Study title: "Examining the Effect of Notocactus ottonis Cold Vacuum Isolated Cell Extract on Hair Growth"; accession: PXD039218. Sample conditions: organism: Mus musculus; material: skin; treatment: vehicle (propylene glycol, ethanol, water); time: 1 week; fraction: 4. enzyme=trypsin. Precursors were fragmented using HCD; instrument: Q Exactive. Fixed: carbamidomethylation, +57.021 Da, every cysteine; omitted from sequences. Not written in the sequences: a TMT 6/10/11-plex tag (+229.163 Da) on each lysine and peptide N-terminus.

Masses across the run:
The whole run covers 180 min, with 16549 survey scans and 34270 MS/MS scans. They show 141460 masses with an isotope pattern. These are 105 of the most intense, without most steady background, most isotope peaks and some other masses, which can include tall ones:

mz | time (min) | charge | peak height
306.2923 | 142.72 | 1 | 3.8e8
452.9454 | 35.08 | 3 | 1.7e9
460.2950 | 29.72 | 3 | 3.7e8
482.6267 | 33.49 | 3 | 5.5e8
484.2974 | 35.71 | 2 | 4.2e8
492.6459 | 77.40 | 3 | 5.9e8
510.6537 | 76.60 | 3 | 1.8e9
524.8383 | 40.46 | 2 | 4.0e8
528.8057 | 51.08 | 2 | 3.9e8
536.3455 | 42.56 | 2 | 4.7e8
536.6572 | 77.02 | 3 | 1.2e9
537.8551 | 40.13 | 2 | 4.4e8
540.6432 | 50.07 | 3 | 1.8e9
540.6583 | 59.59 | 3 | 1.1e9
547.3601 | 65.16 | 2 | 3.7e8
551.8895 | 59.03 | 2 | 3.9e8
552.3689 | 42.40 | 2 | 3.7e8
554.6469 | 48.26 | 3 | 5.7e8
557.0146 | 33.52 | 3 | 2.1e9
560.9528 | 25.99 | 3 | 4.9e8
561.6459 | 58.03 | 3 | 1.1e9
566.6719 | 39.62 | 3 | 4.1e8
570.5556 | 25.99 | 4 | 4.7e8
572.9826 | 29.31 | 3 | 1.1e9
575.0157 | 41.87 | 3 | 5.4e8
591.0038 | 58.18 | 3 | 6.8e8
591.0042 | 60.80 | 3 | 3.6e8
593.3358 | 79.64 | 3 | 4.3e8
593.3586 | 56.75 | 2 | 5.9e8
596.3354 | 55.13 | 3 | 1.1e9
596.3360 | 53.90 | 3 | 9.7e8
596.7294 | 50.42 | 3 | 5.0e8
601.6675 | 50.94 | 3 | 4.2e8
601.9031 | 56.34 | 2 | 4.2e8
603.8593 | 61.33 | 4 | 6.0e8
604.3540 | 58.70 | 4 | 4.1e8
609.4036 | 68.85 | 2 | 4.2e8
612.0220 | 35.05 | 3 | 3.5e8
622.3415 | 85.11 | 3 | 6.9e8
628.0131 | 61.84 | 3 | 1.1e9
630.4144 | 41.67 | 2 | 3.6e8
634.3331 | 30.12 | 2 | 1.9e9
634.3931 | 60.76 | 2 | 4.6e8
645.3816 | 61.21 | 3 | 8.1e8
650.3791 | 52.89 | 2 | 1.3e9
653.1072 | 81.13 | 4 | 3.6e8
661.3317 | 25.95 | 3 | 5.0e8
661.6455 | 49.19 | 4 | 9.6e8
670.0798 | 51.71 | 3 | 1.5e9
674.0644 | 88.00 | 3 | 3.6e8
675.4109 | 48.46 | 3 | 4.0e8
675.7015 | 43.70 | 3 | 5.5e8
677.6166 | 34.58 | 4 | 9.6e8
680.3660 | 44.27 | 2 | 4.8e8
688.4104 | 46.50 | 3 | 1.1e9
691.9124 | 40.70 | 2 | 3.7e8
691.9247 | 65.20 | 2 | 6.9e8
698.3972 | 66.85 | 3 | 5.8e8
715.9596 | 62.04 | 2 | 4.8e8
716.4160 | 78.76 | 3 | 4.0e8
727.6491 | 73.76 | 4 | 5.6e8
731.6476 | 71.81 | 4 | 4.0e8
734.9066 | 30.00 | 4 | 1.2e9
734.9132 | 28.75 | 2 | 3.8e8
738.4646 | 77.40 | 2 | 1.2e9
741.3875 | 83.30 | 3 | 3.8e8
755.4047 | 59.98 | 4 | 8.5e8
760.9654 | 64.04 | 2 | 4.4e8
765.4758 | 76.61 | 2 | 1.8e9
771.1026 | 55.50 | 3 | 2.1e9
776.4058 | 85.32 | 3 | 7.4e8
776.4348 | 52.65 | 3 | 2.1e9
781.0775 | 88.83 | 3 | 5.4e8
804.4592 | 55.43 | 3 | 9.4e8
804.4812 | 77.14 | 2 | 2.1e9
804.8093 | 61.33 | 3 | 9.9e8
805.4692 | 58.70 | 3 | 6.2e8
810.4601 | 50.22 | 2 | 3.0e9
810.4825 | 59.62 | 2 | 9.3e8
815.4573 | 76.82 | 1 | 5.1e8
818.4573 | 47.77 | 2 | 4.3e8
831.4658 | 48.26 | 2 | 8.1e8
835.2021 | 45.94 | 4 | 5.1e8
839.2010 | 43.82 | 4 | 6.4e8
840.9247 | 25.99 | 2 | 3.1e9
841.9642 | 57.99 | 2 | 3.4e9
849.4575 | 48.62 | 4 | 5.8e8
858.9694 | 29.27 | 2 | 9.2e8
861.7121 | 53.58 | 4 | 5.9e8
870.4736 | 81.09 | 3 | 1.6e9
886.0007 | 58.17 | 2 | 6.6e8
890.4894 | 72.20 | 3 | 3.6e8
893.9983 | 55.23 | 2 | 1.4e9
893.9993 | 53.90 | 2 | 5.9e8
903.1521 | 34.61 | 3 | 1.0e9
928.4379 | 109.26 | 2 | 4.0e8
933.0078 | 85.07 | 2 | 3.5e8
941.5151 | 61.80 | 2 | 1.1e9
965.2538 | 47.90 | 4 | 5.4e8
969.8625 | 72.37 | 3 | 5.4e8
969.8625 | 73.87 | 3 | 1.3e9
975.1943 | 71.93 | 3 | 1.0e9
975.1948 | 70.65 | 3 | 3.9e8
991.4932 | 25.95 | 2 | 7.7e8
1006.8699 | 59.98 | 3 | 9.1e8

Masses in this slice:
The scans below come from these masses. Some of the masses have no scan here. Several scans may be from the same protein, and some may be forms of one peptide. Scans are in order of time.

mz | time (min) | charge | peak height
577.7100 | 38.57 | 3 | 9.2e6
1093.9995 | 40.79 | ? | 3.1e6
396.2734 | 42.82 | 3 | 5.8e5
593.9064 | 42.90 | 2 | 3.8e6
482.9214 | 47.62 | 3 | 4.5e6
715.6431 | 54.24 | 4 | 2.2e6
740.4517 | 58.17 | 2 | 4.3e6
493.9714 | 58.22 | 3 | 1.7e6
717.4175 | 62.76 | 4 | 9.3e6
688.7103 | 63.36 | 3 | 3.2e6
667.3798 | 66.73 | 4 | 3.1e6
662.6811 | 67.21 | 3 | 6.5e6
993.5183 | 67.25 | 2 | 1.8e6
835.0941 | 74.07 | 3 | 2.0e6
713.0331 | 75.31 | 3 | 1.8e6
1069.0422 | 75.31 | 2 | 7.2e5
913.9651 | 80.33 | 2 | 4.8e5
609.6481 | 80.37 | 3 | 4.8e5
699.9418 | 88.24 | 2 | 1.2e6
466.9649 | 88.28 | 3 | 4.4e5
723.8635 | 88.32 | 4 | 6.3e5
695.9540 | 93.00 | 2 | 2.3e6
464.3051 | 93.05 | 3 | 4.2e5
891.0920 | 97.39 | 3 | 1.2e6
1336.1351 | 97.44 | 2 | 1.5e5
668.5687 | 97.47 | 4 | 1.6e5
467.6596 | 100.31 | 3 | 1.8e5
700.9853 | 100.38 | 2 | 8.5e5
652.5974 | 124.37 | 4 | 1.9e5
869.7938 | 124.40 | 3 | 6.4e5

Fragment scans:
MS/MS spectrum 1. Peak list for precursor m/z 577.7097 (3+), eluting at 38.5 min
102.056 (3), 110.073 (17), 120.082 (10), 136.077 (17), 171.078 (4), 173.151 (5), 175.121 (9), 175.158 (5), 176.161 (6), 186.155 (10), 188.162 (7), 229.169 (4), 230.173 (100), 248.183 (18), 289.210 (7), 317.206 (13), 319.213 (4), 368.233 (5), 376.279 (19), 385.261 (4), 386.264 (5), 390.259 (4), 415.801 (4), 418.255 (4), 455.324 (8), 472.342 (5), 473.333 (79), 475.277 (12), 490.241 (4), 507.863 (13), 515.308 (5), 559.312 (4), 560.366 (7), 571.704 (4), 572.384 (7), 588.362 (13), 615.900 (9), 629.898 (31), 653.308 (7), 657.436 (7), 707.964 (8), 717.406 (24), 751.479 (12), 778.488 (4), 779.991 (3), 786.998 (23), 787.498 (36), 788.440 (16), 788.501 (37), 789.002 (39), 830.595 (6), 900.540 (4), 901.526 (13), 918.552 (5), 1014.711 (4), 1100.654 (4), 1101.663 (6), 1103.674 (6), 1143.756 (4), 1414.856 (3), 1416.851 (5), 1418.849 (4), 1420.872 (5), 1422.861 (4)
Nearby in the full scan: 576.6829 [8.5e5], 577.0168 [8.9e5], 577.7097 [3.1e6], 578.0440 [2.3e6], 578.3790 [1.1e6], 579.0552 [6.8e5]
Call: STGIEAIKPK (near certain, 99%)
Source protein: Complement factor H (Cfh, P06909, Mus musculus)
Peak annotations: 376.279 y1+ | 473.333 y2+ | 830.595 y3+ | 415.801 y3++ | 472.342 y4++ | 1014.711 y5+ | 507.863 y5++ | 1143.756 y6+ | 572.384 y6++ | 657.436 y8++ | 707.964 y9++ | 317.206 b1+ | 418.255 b2+ | 475.277 b3+ | 588.362 b4+ | 717.406 b5+ | 788.440 b6+ | 901.526 b7+ | 629.898 b8++ | 455.324 y2-H2O+ | 289.210 a1+ | 390.259 a2+ | 560.366 a4+ | 571.704 prec-H2O+++ | 102.056 immonium E | 230.173 intact tag

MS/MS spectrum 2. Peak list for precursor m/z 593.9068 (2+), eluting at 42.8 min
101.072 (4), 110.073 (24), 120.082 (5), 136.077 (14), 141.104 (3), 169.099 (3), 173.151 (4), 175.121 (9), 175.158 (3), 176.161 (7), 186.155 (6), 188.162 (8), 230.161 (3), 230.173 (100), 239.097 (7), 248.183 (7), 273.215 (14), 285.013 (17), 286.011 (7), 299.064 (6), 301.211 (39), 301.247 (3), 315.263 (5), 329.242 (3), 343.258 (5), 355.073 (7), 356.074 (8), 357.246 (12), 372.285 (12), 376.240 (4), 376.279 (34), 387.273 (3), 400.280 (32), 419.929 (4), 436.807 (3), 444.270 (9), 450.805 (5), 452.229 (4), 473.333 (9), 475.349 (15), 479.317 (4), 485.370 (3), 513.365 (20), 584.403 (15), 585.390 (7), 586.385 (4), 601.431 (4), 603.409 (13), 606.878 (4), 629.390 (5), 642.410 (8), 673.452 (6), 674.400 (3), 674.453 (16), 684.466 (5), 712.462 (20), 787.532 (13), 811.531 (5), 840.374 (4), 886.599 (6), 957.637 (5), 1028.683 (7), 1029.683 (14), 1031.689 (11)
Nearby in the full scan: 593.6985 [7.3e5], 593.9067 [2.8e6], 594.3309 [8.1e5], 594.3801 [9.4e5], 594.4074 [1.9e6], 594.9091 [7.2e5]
Call: AVLAQVK (near certain, 99%)
Source protein: Laminin subunit alpha-2 (Lama2, Q60675, Mus musculus)
Peak annotations: 376.279 y1+ | 475.349 y2+ | 603.409 y3+ | 674.453 y4+ | 787.532 y5+ | 886.599 y6+ | 301.211 b1+ | 400.280 b2+ | 513.365 b3+ | 584.403 b4+ | 712.462 b5+ | 811.531 b6+ | 586.385 y3-NH3+ | 273.215 a1+ | 372.285 a2+ | 485.370 a3+ | 684.466 a5+ | 585.390 prec-NH3++ | 101.072 immonium Q | 230.173 intact tag

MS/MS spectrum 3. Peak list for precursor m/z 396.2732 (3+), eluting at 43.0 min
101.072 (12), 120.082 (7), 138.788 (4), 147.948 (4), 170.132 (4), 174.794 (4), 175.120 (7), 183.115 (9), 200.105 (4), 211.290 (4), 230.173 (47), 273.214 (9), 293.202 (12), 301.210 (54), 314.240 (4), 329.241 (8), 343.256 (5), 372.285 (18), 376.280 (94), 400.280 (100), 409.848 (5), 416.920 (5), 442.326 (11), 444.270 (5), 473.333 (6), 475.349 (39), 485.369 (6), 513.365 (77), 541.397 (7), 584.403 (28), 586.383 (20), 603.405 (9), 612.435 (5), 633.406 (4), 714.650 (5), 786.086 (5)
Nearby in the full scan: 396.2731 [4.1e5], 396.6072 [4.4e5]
Same neutral mass as scan 2, at another charge and at about the same time. Shared peaks include scan 2's b1+, b2+, b3+, b4+, y1+, y2+ and y3+.
Call: AVLAQVK (near certain, 99%)
Source protein: Laminin subunit alpha-2 (Lama2, Q60675, Mus musculus)
Peak annotations: 376.280 y1+ | 475.349 y2+ | 603.405 y3+ | 301.210 b1+ | 400.280 b2+ | 513.365 b3+ | 584.403 b4+ | 586.383 y3-NH3+ | 273.214 a1+ | 372.285 a2+ | 485.369 a3+ | 200.105 internal AQ | 101.072 immonium Q | 230.173 intact tag

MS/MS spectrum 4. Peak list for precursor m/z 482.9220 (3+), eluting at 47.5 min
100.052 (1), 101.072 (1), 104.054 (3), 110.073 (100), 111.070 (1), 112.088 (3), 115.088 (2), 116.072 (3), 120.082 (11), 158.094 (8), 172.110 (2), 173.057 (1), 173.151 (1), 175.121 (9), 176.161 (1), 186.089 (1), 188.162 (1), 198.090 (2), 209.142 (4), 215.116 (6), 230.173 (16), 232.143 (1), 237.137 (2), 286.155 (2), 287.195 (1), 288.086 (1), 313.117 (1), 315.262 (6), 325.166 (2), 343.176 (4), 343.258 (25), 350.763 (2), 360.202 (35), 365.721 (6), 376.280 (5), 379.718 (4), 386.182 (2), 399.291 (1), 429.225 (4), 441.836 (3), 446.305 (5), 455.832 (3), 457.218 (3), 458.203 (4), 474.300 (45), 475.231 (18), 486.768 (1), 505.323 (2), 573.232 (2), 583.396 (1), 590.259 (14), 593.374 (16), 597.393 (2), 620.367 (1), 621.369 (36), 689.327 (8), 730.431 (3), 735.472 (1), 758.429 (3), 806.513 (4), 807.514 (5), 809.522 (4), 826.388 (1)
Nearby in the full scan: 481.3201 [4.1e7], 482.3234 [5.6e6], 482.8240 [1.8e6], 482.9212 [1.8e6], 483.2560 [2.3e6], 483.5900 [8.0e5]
Call: LMFHVDN[Deamidated]GAGR (near certain, 99%)
Source protein: Laminin subunit alpha-2 (Lama2, Q60675, Mus musculus)
Peak annotations: 175.121 y1+ | 232.143 y2+ | 360.202 y4+ | 475.231 y5+ | 590.259 y6+ | 689.327 y7+ | 826.388 y8+ | 343.258 b1+ | 474.300 b2+ | 621.369 b3+ | 758.429 b4+ | 379.718 b4++ | 486.768 b6++ | 158.094 y1-NH3+ | 215.116 y2-NH3+ | 286.155 y3-NH3+ | 343.176 y4-NH3+ | 458.203 y5-NH3+ | 573.232 y6-NH3+ | 315.262 a1+ | 446.305 a2+ | 593.374 a3+ | 730.431 a4+ | 173.057 internal N[Deamidated]G | 186.089 internal GAG | 209.142 internal HV-CO | 237.137 internal HV | 288.086 internal DN[Deamidated]G | 104.054 immonium M | 110.073 immonium H | 112.088 immonium R-NH3 | 120.082 immonium F | 230.173 intact tag

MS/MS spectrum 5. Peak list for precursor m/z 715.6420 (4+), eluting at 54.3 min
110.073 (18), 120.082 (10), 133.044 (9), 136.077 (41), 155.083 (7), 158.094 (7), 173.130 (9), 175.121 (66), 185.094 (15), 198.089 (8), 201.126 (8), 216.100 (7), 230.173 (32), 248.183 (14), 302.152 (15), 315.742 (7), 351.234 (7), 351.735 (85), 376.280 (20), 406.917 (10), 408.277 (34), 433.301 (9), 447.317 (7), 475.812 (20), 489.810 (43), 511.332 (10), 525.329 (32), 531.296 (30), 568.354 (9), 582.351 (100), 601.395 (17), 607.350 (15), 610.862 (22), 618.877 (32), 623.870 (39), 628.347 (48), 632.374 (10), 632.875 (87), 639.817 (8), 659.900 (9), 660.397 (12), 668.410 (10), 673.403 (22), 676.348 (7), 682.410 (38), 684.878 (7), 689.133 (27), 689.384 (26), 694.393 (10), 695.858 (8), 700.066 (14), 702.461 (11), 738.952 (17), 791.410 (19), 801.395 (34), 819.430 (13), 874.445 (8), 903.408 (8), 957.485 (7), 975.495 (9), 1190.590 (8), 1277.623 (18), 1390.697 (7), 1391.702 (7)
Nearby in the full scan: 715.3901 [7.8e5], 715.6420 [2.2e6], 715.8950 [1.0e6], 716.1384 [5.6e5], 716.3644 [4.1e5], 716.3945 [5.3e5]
Call: KDLYANTVLSGGTTMYPDIADR (very likely, 90%)
Source protein: Cytoskeletal beta-actin (Actb, O89054, Mus musculus)
Peak annotations: 175.121 y1+ | 702.461 b2+ | 351.735 b2++ | 408.277 b3++ | 489.810 b4++ | 525.329 b5++ | 582.351 b6++ | 632.875 b7++ | 682.410 b8++ | 738.952 b9++ | 158.094 y1-NH3+ | 623.870 b7-H2O++ | 673.403 b8-H2O++ | 173.130 internal TV-CO | 198.089 internal NT-H2O | 201.126 internal TV | 216.100 internal NT | 136.077 immonium Y | 230.173 intact tag

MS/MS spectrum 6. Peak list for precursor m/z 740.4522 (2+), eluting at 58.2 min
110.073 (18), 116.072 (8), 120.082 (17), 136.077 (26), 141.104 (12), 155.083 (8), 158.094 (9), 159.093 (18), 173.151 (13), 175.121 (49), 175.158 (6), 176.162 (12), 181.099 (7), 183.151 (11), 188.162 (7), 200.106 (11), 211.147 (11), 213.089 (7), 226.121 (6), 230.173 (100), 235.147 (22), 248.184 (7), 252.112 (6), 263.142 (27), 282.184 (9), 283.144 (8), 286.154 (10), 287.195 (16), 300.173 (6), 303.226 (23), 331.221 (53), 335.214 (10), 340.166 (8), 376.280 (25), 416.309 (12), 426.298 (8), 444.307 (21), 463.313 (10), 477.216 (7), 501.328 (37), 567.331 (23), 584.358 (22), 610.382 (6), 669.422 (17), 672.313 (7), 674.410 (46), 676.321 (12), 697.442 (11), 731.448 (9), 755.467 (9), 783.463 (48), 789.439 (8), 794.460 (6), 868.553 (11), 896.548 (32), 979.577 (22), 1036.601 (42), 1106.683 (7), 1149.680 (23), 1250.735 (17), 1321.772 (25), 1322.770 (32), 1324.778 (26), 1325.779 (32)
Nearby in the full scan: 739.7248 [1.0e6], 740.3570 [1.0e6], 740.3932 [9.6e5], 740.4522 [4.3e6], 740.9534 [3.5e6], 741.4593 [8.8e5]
Call: TLGPANLPLAQR (near certain, 99%)
Source protein: Angiotensin-converting enzyme (Ace, P09470, Mus musculus)
Peak annotations: 175.121 y1+ | 584.358 y5+ | 697.442 y6+ | 979.577 y9+ | 1036.601 y10+ | 1149.680 y11+ | 331.221 b1+ | 444.307 b2+ | 501.328 b3+ | 669.422 b5+ | 783.463 b6+ | 896.548 b7+ | 1106.683 b9+ | 158.094 y1-NH3+ | 286.154 y2-NH3+ | 567.331 y5-NH3+ | 794.460 y7-NH3+ | 426.298 b2-H2O+ | 303.226 a1+ | 416.309 a2+ | 755.467 a6+ | 868.553 a7+ | 731.448 prec-H2O++ | 155.083 internal GP | 183.151 internal LP-CO | 200.106 internal AQ | 211.147 internal LP | 226.121 internal GPA | 282.184 internal PLA | 283.144 internal PAN | 340.166 internal GPAN | 230.173 intact tag

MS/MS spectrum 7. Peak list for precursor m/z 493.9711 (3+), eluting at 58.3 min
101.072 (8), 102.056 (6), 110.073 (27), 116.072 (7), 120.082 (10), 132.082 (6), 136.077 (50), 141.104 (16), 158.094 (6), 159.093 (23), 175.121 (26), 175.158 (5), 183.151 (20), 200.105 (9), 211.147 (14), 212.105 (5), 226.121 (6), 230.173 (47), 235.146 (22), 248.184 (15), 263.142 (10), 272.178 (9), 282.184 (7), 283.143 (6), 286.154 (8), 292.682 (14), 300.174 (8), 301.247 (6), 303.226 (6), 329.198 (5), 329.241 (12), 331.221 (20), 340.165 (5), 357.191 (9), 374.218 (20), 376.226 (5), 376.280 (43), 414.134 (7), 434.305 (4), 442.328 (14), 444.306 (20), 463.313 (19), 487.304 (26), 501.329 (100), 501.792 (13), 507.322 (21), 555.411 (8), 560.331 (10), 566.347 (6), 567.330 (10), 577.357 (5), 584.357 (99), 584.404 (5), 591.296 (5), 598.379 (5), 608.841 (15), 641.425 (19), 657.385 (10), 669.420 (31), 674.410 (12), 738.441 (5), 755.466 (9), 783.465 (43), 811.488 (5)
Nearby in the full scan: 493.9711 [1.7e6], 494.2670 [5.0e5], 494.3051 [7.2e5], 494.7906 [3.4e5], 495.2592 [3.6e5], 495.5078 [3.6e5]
The same neutral mass as scan 6, in a different charge state and at about the same time. Recurring here: scan 6's b1+, b2+, b3+, b5+, b6+, y1+ and y5+.
Call: TLGPANLPLAQR (near certain, 99%)
Source protein: Angiotensin-converting enzyme (Ace, P09470, Mus musculus)
Peak annotations: 175.121 y1+ | 374.218 y3+ | 487.304 y4+ | 584.357 y5+ | 292.682 y5++ | 811.488 y7+ | 331.221 b1+ | 444.306 b2+ | 501.329 b3+ | 598.379 b4+ | 669.420 b5+ | 783.465 b6+ | 158.094 y1-NH3+ | 286.154 y2-NH3+ | 357.191 y3-NH3+ | 567.330 y5-NH3+ | 303.226 a1+ | 641.425 a5+ | 755.466 a6+ | 183.151 internal LP-CO | 200.105 internal AQ | 211.147 internal LP | 226.121 internal GPA | 282.184 internal PLA | 283.143 internal PAN | 340.165 internal GPAN | 101.072 immonium Q | 230.173 intact tag

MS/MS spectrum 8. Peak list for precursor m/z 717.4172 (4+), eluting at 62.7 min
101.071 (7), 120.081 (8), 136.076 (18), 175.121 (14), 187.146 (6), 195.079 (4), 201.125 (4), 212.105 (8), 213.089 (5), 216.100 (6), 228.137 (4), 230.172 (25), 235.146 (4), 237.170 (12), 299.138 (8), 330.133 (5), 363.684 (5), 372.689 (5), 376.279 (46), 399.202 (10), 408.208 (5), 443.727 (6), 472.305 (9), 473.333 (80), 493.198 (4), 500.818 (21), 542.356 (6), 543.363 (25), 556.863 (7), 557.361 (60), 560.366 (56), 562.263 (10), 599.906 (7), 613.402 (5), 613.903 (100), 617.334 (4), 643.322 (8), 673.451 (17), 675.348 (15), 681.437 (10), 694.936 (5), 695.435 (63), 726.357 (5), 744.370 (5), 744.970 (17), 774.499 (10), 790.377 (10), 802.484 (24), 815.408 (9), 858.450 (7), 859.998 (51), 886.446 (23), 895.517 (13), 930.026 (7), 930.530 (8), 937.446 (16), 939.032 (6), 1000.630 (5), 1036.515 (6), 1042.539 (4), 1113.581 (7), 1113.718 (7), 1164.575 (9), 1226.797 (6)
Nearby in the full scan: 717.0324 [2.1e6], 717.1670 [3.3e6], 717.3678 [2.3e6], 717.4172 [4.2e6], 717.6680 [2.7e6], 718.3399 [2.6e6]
Call: VKQEGILYVDDASSQTISPK at M+1 (near certain, 99%)
Source protein: Laminin subunit alpha-2 (Lama2, Q60675, Mus musculus)
Peak annotations: 376.279 y1+ | 473.333 y2+ | 237.170 y2++ | 560.366 y3+ | 673.451 y4+ | 774.499 y5+ | 472.305 b4++ | 1000.630 b5+ | 500.818 b5++ | 1113.718 b6+ | 557.361 b6++ | 1226.797 b7+ | 613.903 b7++ | 695.435 b8++ | 744.970 b9++ | 802.484 b10++ | 859.998 b11++ | 895.517 b12++ | 939.032 b13++ | 542.356 y3-H2O+ | 930.026 b13-H2O++ | 201.125 internal IS | 216.100 internal SQ | 330.133 internal VDD | 493.198 internal YVDD | 101.071 immonium Q | 136.076 immonium Y | 230.172 intact tag | 543.363 y3-H2O+ 13C | 930.530 b13-H2O++ 13C

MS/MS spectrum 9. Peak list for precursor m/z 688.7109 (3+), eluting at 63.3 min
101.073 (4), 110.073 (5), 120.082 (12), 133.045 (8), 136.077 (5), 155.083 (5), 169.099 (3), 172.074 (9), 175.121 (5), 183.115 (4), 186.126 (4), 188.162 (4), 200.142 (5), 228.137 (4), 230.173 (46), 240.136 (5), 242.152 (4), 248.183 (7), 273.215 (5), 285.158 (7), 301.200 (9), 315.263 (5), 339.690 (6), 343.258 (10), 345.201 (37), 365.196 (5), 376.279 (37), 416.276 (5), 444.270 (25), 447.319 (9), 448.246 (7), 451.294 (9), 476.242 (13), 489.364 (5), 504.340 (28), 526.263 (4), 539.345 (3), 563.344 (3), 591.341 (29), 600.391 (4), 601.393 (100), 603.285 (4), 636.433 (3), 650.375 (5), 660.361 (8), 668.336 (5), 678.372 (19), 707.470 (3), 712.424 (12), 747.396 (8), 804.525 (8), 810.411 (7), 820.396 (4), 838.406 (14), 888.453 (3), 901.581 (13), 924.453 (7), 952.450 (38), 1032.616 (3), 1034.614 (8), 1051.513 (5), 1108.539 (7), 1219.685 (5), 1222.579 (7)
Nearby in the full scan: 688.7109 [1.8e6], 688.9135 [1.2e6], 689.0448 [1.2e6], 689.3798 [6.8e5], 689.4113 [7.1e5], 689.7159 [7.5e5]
Call: DVFSCNVGNLQPGAK (near certain, 99%)
Source protein: von Willebrand factor A domain-containing protein 5A (Vwa5a, Q99KC8, Mus musculus)
Peak annotations: 376.279 y1+ | 447.319 y2+ | 504.340 y3+ | 601.393 y4+ | 301.200 y4++ | 345.201 b1+ | 444.270 b2+ | 591.341 b3+ | 678.372 b4+ | 838.406 b5+ | 952.450 b6+ | 1051.513 b7+ | 1108.539 b8+ | 1222.579 b9+ | 712.424 y5-NH3+ | 660.361 b4-H2O+ | 820.396 b5-H2O+ | 416.276 a2+ | 563.344 a3+ | 650.375 a4+ | 810.411 a5+ | 924.453 a6+ | 155.083 internal PG | 172.074 internal GN | 200.142 internal NL-CO | 228.137 internal NL | 242.152 internal LQ | 285.158 internal GNL | 101.073 immonium Q | 120.082 immonium F | 133.045 immonium C(cam) | 230.173 intact tag

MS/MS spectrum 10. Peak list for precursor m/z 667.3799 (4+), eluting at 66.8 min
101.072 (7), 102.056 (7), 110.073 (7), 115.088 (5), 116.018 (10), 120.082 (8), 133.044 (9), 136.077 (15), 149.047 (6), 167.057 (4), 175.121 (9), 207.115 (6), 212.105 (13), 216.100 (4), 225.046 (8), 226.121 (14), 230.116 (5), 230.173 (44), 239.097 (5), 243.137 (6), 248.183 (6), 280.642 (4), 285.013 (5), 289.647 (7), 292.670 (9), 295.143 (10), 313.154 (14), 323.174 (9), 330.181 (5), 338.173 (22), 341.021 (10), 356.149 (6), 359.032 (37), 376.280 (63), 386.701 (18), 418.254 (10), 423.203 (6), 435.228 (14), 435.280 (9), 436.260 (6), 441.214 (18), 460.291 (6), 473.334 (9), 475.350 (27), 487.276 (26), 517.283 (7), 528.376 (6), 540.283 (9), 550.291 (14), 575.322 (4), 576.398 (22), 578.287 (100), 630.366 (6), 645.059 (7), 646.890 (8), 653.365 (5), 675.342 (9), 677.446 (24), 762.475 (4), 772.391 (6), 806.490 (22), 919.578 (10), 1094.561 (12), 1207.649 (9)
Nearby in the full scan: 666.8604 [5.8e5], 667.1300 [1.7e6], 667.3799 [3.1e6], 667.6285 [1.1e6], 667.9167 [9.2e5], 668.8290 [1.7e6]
Call: TSCPPPPQIPNTQVIETTVK at M+1 (near certain, 98%)
Source protein: Complement factor H (Cfh, P06909, Mus musculus)
Peak annotations: 376.280 y1+ | 475.350 y2+ | 576.398 y3+ | 677.446 y4+ | 806.490 y5+ | 919.578 y6+ | 460.291 y6++ | 418.254 b2+ | 578.287 b3+ | 675.342 b4+ | 772.391 b5+ | 1094.561 b8+ | 1207.649 b9+ | 550.291 a3+ | 295.143 internal PNT-H2O | 313.154 internal PNT | 323.174 internal PPQ | 436.260 internal PPQI | 441.214 internal PNTQ | 517.283 internal PPPPQ | 540.283 internal PNTQV | 630.366 internal PPPPQI | 653.365 internal PNTQVI | 101.072 immonium Q | 102.056 immonium E | 133.044 immonium C(cam) | 230.173 intact tag

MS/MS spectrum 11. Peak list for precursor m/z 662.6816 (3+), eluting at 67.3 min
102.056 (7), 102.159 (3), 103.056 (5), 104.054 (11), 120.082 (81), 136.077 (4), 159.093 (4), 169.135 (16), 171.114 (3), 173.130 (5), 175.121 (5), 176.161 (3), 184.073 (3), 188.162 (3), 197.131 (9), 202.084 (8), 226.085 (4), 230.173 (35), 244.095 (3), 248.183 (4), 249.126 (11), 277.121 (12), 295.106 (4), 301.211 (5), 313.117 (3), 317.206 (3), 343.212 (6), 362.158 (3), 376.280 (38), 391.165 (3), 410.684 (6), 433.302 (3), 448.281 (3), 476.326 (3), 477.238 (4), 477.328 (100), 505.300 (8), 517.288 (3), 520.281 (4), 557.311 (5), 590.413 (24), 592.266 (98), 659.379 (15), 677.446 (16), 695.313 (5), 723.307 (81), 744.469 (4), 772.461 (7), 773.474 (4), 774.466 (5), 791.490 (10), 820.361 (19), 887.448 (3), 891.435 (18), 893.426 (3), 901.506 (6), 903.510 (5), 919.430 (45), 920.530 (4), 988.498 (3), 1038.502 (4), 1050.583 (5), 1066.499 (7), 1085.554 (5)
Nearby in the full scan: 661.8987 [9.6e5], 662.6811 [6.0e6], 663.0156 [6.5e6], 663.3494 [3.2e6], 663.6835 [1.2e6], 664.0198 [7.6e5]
Call: SCDMPVFENSITK (near certain, 99%)
Source protein: Complement factor H (Cfh, P06909, Mus musculus)
Peak annotations: 376.280 y1+ | 477.328 y2+ | 590.413 y3+ | 677.446 y4+ | 791.490 y5+ | 920.530 y6+ | 317.206 b1+ | 477.238 b2+ | 592.266 b3+ | 723.307 b4+ | 820.361 b5+ | 919.430 b6+ | 1066.499 b7+ | 773.474 y5-H2O+ | 774.466 y5-NH3+ | 903.510 y6-NH3+ | 1050.583 y7-NH3+ | 695.313 a4+ | 891.435 a6+ | 1038.502 a7+ | 169.135 internal PV-CO | 184.073 internal NS-H2O | 197.131 internal PV | 202.084 internal NS | 226.085 internal EN-H2O | 244.095 internal EN | 249.126 internal FE-CO | 277.121 internal FE | 391.165 internal FEN | 102.056 immonium E | 104.054 immonium M | 120.082 immonium F | 230.173 intact tag

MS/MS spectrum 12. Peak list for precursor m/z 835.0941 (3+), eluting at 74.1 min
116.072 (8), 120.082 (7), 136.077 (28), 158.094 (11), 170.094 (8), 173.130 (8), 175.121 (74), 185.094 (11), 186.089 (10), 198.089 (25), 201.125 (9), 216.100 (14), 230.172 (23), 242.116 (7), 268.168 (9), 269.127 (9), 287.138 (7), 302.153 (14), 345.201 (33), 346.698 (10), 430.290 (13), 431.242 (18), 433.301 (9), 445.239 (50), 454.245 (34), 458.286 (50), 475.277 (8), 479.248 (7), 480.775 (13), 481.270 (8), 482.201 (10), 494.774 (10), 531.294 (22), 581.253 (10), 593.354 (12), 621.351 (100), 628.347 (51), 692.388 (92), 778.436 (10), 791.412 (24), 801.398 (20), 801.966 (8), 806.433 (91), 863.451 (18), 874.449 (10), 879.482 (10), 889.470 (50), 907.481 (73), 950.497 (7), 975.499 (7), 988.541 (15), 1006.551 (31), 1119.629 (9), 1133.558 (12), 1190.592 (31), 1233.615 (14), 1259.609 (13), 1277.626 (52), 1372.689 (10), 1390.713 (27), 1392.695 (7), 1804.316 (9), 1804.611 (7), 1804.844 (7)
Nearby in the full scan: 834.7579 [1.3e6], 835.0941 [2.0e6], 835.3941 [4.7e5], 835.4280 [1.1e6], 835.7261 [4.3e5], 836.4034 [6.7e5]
Call: DLYANTVLSGGTTMYPDIADR at M+1 (very likely, 90%)
Source protein: Cytoskeletal beta-actin (Actb, O89054, Mus musculus)
Peak annotations: 175.121 y1+ | 345.201 b1+ | 458.286 b2+ | 621.351 b3+ | 692.388 b4+ | 806.433 b5+ | 907.481 b6+ | 1006.551 b7+ | 1119.629 b8+ | 158.094 y1-NH3+ | 889.470 b6-H2O+ | 988.541 b7-H2O+ | 430.290 a2+ | 593.354 a3+ | 778.436 a5+ | 879.482 a6+ | 173.130 internal TV-CO | 186.089 internal AN | 198.089 internal NT-H2O | 201.125 internal TV | 216.100 internal NT | 269.127 internal ANT-H2O | 287.138 internal ANT | 136.077 immonium Y | 230.172 intact tag

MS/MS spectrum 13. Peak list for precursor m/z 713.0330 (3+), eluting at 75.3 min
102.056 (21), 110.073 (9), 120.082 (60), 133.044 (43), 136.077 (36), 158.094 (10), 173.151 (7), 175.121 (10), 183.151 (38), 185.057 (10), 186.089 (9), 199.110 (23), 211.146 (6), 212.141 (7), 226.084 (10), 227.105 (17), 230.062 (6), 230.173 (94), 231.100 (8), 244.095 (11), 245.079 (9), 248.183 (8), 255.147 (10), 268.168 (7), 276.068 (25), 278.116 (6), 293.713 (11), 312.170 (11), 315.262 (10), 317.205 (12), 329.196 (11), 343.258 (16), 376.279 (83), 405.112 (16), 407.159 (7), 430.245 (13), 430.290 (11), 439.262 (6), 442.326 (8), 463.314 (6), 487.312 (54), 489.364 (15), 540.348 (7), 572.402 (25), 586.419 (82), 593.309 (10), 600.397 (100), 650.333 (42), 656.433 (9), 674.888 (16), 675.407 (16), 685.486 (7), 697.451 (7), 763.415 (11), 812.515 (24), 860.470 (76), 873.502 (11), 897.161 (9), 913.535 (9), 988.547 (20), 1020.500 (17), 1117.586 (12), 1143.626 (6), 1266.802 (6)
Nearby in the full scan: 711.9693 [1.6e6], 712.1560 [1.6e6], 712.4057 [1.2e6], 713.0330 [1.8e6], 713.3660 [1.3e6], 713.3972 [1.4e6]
Call: SLGLICDECPIGYTGPR (near certain, 99%)
Source protein: Laminin subunit alpha-2 (Lama2, Q60675, Mus musculus)
Peak annotations: 175.121 y1+ | 329.196 y3+ | 430.245 y4+ | 593.309 y5+ | 650.333 y6+ | 763.415 y7+ | 860.470 y8+ | 1020.500 y9+ | 317.205 b1+ | 430.290 b2+ | 487.312 b3+ | 600.397 b4+ | 988.547 b7+ | 1117.586 b8+ | 158.094 y1-NH3+ | 255.147 y2-NH3+ | 312.170 y3-NH3+ | 572.402 a4+ | 268.168 internal PIG | 405.112 internal CDE | 102.056 immonium E | 133.044 immonium C(cam) | 136.077 immonium Y | 230.173 intact tag

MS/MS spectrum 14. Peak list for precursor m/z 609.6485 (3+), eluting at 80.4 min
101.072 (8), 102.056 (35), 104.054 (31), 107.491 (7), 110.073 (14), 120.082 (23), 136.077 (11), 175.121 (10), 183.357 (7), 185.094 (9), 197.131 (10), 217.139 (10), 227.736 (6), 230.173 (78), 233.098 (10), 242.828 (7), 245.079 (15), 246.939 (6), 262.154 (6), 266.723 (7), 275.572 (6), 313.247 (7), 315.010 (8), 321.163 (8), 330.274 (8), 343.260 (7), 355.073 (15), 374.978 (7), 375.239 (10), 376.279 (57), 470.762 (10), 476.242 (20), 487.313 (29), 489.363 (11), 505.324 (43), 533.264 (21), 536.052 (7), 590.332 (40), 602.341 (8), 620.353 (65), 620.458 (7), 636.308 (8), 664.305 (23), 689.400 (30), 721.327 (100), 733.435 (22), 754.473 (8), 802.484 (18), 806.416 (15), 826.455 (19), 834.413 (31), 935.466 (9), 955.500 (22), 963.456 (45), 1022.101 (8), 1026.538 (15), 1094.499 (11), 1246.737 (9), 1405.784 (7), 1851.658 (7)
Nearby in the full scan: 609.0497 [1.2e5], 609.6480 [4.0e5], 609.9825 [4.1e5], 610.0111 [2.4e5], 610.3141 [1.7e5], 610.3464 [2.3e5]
Call: MDGMGIEMIDEK (near certain, 99%)
Source protein: Laminin subunit alpha-2 (Lama2, Q60675, Mus musculus)
Peak annotations: 376.279 y1+ | 505.324 y2+ | 620.353 y3+ | 733.435 y4+ | 476.242 b2+ | 533.264 b3+ | 664.305 b4+ | 721.327 b5+ | 834.413 b6+ | 963.456 b7+ | 1094.499 b8+ | 487.313 y2-H2O+ | 602.341 y3-H2O+ | 636.308 a4+ | 806.416 a6+ | 935.466 a7+ | 245.079 internal DE | 102.056 immonium E | 104.054 immonium M | 230.173 intact tag

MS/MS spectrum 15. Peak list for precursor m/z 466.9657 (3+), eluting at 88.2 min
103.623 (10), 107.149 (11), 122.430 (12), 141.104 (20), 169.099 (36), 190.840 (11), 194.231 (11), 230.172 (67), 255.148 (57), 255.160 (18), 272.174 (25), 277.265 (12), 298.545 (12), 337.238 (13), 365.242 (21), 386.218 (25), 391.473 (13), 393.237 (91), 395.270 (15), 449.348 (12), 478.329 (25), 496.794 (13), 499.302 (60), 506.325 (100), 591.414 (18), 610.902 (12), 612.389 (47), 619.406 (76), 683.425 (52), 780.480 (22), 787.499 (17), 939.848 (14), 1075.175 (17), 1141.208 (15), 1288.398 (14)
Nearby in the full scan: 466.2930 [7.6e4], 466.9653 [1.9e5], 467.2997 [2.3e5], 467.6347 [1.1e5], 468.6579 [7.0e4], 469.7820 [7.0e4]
Call: YLLPAILNPR (near certain, 99%)
Source protein: von Willebrand factor A domain-containing protein 5A (Vwa5a, Q99KC8, Mus musculus)
Peak annotations: 272.174 y2+ | 386.218 y3+ | 499.302 y4+ | 612.389 y5+ | 683.425 y6+ | 780.480 y7+ | 393.237 b1+ | 506.325 b2+ | 619.406 b3+ | 787.499 b5+ | 255.148 y2-NH3+ | 365.242 a1+ | 478.329 a2+ | 591.414 a3+ | 141.104 internal PA-CO | 169.099 internal PA | 395.270 internal LLPA | 230.172 intact tag

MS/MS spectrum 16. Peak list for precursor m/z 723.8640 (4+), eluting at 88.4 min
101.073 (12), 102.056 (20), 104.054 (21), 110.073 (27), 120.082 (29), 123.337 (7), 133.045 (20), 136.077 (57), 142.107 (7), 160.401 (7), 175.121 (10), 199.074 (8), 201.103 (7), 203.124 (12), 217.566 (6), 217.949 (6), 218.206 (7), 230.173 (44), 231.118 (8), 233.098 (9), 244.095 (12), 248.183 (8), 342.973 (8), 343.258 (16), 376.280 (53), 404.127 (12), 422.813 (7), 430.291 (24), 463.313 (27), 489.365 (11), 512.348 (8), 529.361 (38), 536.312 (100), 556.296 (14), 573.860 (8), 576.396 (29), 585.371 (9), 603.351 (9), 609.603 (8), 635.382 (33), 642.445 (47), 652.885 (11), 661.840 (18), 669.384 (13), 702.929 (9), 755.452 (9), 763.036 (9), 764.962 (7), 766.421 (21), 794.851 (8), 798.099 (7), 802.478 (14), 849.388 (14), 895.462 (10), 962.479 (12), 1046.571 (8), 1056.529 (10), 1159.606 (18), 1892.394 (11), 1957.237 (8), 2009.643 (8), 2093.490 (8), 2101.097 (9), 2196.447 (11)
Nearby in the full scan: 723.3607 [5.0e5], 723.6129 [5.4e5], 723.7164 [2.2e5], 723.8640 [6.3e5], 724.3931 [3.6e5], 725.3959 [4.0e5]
Call: LSVLCQDNYLTQDSEEMVCK at M+2 (near certain, 98%)
Source protein: Complement factor H (Cfh, P06909, Mus musculus)
Peak annotations: 376.280 y1+ | 536.312 y2+ | 635.382 y3+ | 766.421 y4+ | 895.462 y5+ | 343.258 b1+ | 430.291 b2+ | 529.361 b3+ | 642.445 b4+ | 802.478 b5+ | 1159.606 b8+ | 203.124 internal MV-CO | 231.118 internal MV | 244.095 internal QD | 404.127 internal CQD | 101.073 immonium Q | 102.056 immonium E | 104.054 immonium M | 133.045 immonium C(cam) | 136.077 immonium Y | 230.173 intact tag

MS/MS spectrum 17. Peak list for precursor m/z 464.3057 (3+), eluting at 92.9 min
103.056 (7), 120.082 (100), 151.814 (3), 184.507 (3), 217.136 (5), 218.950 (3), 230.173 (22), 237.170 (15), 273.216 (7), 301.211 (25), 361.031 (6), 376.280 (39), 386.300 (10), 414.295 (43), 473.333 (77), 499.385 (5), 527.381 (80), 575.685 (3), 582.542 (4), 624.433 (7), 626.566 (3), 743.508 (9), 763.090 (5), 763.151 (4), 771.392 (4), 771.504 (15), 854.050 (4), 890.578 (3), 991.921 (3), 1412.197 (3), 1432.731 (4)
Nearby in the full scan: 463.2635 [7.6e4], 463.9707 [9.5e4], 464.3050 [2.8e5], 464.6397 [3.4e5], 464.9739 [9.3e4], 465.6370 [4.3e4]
Call: AILPFFPK (near certain, 99%)
Source protein: Angiotensin-converting enzyme (Ace, P09470, Mus musculus)
Peak annotations: 376.280 y1+ | 473.333 y2+ | 237.170 y2++ | 301.211 b1+ | 414.295 b2+ | 527.381 b3+ | 624.433 b4+ | 771.504 b5+ | 273.216 a1+ | 386.300 a2+ | 499.385 a3+ | 743.508 a5+ | 120.082 immonium F | 230.173 intact tag

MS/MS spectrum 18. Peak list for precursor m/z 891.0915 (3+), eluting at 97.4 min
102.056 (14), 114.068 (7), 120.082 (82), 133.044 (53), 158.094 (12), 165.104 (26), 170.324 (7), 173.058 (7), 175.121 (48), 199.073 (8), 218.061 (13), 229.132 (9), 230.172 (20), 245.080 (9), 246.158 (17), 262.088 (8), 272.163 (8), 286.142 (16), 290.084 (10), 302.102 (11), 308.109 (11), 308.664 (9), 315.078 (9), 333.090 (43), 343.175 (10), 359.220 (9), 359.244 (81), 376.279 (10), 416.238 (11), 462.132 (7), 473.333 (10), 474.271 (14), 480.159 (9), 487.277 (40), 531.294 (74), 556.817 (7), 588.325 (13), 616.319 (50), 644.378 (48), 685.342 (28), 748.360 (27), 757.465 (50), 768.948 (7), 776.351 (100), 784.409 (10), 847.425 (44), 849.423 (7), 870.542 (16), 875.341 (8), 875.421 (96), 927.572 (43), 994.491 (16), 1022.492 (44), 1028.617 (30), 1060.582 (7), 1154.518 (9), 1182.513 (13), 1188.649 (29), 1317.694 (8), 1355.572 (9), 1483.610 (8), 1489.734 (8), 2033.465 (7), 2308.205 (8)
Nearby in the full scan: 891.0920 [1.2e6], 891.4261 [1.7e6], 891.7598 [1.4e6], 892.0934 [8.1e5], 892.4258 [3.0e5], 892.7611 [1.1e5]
Call: EGAECVFCGDECTGLLLGDLAR (near certain, 99%)
Source protein: Laminin subunit alpha-2 (Lama2, Q60675, Mus musculus)
Peak annotations: 175.121 y1+ | 246.158 y2+ | 359.244 y3+ | 474.271 y4+ | 531.294 y5+ | 644.378 y6+ | 757.465 y7+ | 870.542 y8+ | 927.572 y9+ | 1028.617 y10+ | 1188.649 y11+ | 1317.694 y12+ | 1489.734 y14+ | 359.220 b1+ | 416.238 b2+ | 487.277 b3+ | 616.319 b4+ | 776.351 b5+ | 875.421 b6+ | 1022.492 b7+ | 1182.513 b8+ | 1483.610 b11+ | 158.094 y1-NH3+ | 229.132 y2-NH3+ | 588.325 a4+ | 748.360 a5+ | 847.425 a6+ | 994.491 a7+ | 173.058 internal GD | 218.061 internal CG | 245.080 internal DE | 262.088 internal CT | 272.163 internal TGL | 286.142 internal LGD | 290.084 internal EC | 302.102 internal GDE | 308.109 internal FC | 333.090 internal CGD | 462.132 internal CGDE | 480.159 internal FCGD | 102.056 immonium E | 120.082 immonium F | 133.044 immonium C(cam) | 230.172 intact tag

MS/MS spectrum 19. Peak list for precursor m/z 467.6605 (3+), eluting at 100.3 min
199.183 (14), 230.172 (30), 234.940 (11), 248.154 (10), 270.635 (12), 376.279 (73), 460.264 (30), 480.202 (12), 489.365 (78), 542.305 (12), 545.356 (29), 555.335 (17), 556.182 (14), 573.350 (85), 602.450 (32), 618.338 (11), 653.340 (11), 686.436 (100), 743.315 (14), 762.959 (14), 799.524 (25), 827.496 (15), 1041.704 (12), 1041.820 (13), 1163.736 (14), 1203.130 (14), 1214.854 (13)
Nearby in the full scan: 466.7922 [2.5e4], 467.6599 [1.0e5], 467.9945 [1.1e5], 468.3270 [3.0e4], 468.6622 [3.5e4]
Call: ETLLLLLK (very likely, 95%)
Source protein: von Willebrand factor A domain-containing protein 5A (Vwa5a, Q99KC8, Mus musculus)
Peak annotations: 376.279 y1+ | 489.365 y2+ | 602.450 y3+ | 460.264 b2+ | 573.350 b3+ | 686.436 b4+ | 799.524 b5+ | 555.335 b3-H2O+ | 545.356 a3+ | 230.172 intact tag

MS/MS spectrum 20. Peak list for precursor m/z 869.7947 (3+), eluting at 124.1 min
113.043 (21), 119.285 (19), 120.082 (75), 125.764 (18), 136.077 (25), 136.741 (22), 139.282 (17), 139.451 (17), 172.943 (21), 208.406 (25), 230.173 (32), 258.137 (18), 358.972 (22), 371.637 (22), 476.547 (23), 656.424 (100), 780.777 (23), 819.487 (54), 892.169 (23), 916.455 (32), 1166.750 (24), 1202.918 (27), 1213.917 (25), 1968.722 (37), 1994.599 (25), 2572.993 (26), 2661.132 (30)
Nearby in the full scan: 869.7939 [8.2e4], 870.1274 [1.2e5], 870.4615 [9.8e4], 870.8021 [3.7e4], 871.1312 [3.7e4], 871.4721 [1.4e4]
Call: ALLEYFQPVSQWLEEQNQR (toss-up, 60%)
Source protein: Angiotensin-converting enzyme (Ace, P09470, Mus musculus), if the peptide is right
Peak annotations: 916.455 y7+ | 656.424 b4+ | 819.487 b5+ | 120.082 immonium F | 136.077 immonium Y

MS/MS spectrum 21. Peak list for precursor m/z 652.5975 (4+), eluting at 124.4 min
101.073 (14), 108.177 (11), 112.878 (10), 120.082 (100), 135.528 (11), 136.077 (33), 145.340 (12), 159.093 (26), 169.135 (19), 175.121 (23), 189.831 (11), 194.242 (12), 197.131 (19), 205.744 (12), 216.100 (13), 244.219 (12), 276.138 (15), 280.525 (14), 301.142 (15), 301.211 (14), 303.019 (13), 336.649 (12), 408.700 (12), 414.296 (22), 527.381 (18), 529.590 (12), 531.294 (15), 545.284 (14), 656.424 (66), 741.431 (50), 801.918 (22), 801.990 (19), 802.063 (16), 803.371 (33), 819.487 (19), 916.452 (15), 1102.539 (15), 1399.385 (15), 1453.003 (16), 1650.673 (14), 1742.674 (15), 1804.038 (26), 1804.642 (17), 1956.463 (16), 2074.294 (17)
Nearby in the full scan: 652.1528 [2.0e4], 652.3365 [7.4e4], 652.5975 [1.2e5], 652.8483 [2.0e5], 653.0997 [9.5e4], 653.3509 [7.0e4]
Call: ALLEYFQPVSQWLEEQNQR (near certain, 99%)
Source protein: Angiotensin-converting enzyme (Ace, P09470, Mus musculus)
Peak annotations: 175.121 y1+ | 545.284 y4+ | 803.371 y6+ | 916.452 y7+ | 1102.539 y8+ | 301.211 b1+ | 414.296 b2+ | 527.381 b3+ | 656.424 b4+ | 819.487 b5+ | 169.135 internal PV-CO | 197.131 internal PV | 216.100 internal SQ | 276.138 internal FQ | 101.073 immonium Q | 120.082 immonium F | 136.077 immonium Y | 159.093 immonium W

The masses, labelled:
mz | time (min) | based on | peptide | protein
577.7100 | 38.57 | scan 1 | STGIEAIKPK | Cfh
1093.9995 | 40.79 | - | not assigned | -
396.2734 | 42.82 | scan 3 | AVLAQVK | Lama2
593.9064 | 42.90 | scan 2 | AVLAQVK | Lama2
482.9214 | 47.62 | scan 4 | LMFHVDN[Deamidated]GAGR | Lama2
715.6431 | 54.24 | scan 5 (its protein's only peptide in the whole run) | KDLYANTVLSGGTTMYPDIADR | Actb (rests on one peptide)
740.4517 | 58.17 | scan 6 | TLGPANLPLAQR | Ace
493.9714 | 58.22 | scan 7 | TLGPANLPLAQR | Ace
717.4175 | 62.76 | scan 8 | VKQEGILYVDDASSQTISPK at M+1 | Lama2
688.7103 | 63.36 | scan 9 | DVFSCNVGNLQPGAK | Vwa5a
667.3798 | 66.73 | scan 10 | TSCPPPPQIPNTQVIETTVK at M+1 | Cfh
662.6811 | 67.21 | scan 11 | SCDMPVFENSITK | Cfh
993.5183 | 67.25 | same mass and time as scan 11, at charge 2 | SCDMPVFENSITK | Cfh
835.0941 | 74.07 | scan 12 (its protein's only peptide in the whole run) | DLYANTVLSGGTTMYPDIADR at M+1 | Actb (rests on one peptide)
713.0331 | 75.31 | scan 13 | SLGLICDECPIGYTGPR | Lama2
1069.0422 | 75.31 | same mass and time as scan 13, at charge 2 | SLGLICDECPIGYTGPR | Lama2
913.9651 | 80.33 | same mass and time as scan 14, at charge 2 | MDGMGIEMIDEK | Lama2
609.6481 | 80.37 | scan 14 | MDGMGIEMIDEK | Lama2
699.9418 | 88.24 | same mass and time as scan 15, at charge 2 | YLLPAILNPR | Vwa5a
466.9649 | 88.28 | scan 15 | YLLPAILNPR | Vwa5a
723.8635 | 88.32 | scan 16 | LSVLCQDNYLTQDSEEMVCK at M+2 | Cfh
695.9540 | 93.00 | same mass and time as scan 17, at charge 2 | AILPFFPK | Ace
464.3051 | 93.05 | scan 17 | AILPFFPK | Ace
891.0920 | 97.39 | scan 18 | EGAECVFCGDECTGLLLGDLAR | Lama2
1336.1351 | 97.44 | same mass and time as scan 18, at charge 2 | EGAECVFCGDECTGLLLGDLAR | Lama2
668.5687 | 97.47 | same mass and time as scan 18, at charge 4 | EGAECVFCGDECTGLLLGDLAR | Lama2
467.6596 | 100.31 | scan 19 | ETLLLLLK | Vwa5a
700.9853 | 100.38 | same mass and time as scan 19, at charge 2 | ETLLLLLK | Vwa5a
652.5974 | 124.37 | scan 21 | ALLEYFQPVSQWLEEQNQR | Ace
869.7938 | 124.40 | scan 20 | ALLEYFQPVSQWLEEQNQR (uncertain) | Ace, if the peptide is right

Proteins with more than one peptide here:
- Scans 1, 10, 11 and 16: 4 peptides of Complement factor H (Cfh, P06909, Mus musculus). These scans cover residues 508-520, 757-766, 806-825 and 832-851 of its 1234 residues.
- Scans 2, 3, 4, 8, 13, 14 and 18: 6 peptides of Laminin subunit alpha-2 (Lama2, Q60675, Mus musculus). These scans cover residues 823-839, 1563-1584, 2046-2052, 2851-2870 and 2981-3003 of its 3118 residues.
- Scans 5 and 12: 2 peptides of Cytoskeletal beta-actin (Actb, O89054, Mus musculus). These scans cover residues 100-121 of its 136 residues.
- Scans 6, 7, 17 and 21: 3 peptides of Angiotensin-converting enzyme (Ace, P09470, Mus musculus). These scans cover residues 131-142, 603-621 and 802-809 of its 1312 residues. Scan 20 may belong here too.
- Scans 9, 15 and 19: 3 peptides of von Willebrand factor A domain-containing protein 5A (Vwa5a, Q99KC8, Mus musculus). These scans cover residues 108-122, 143-152 and 311-318 of its 793 residues.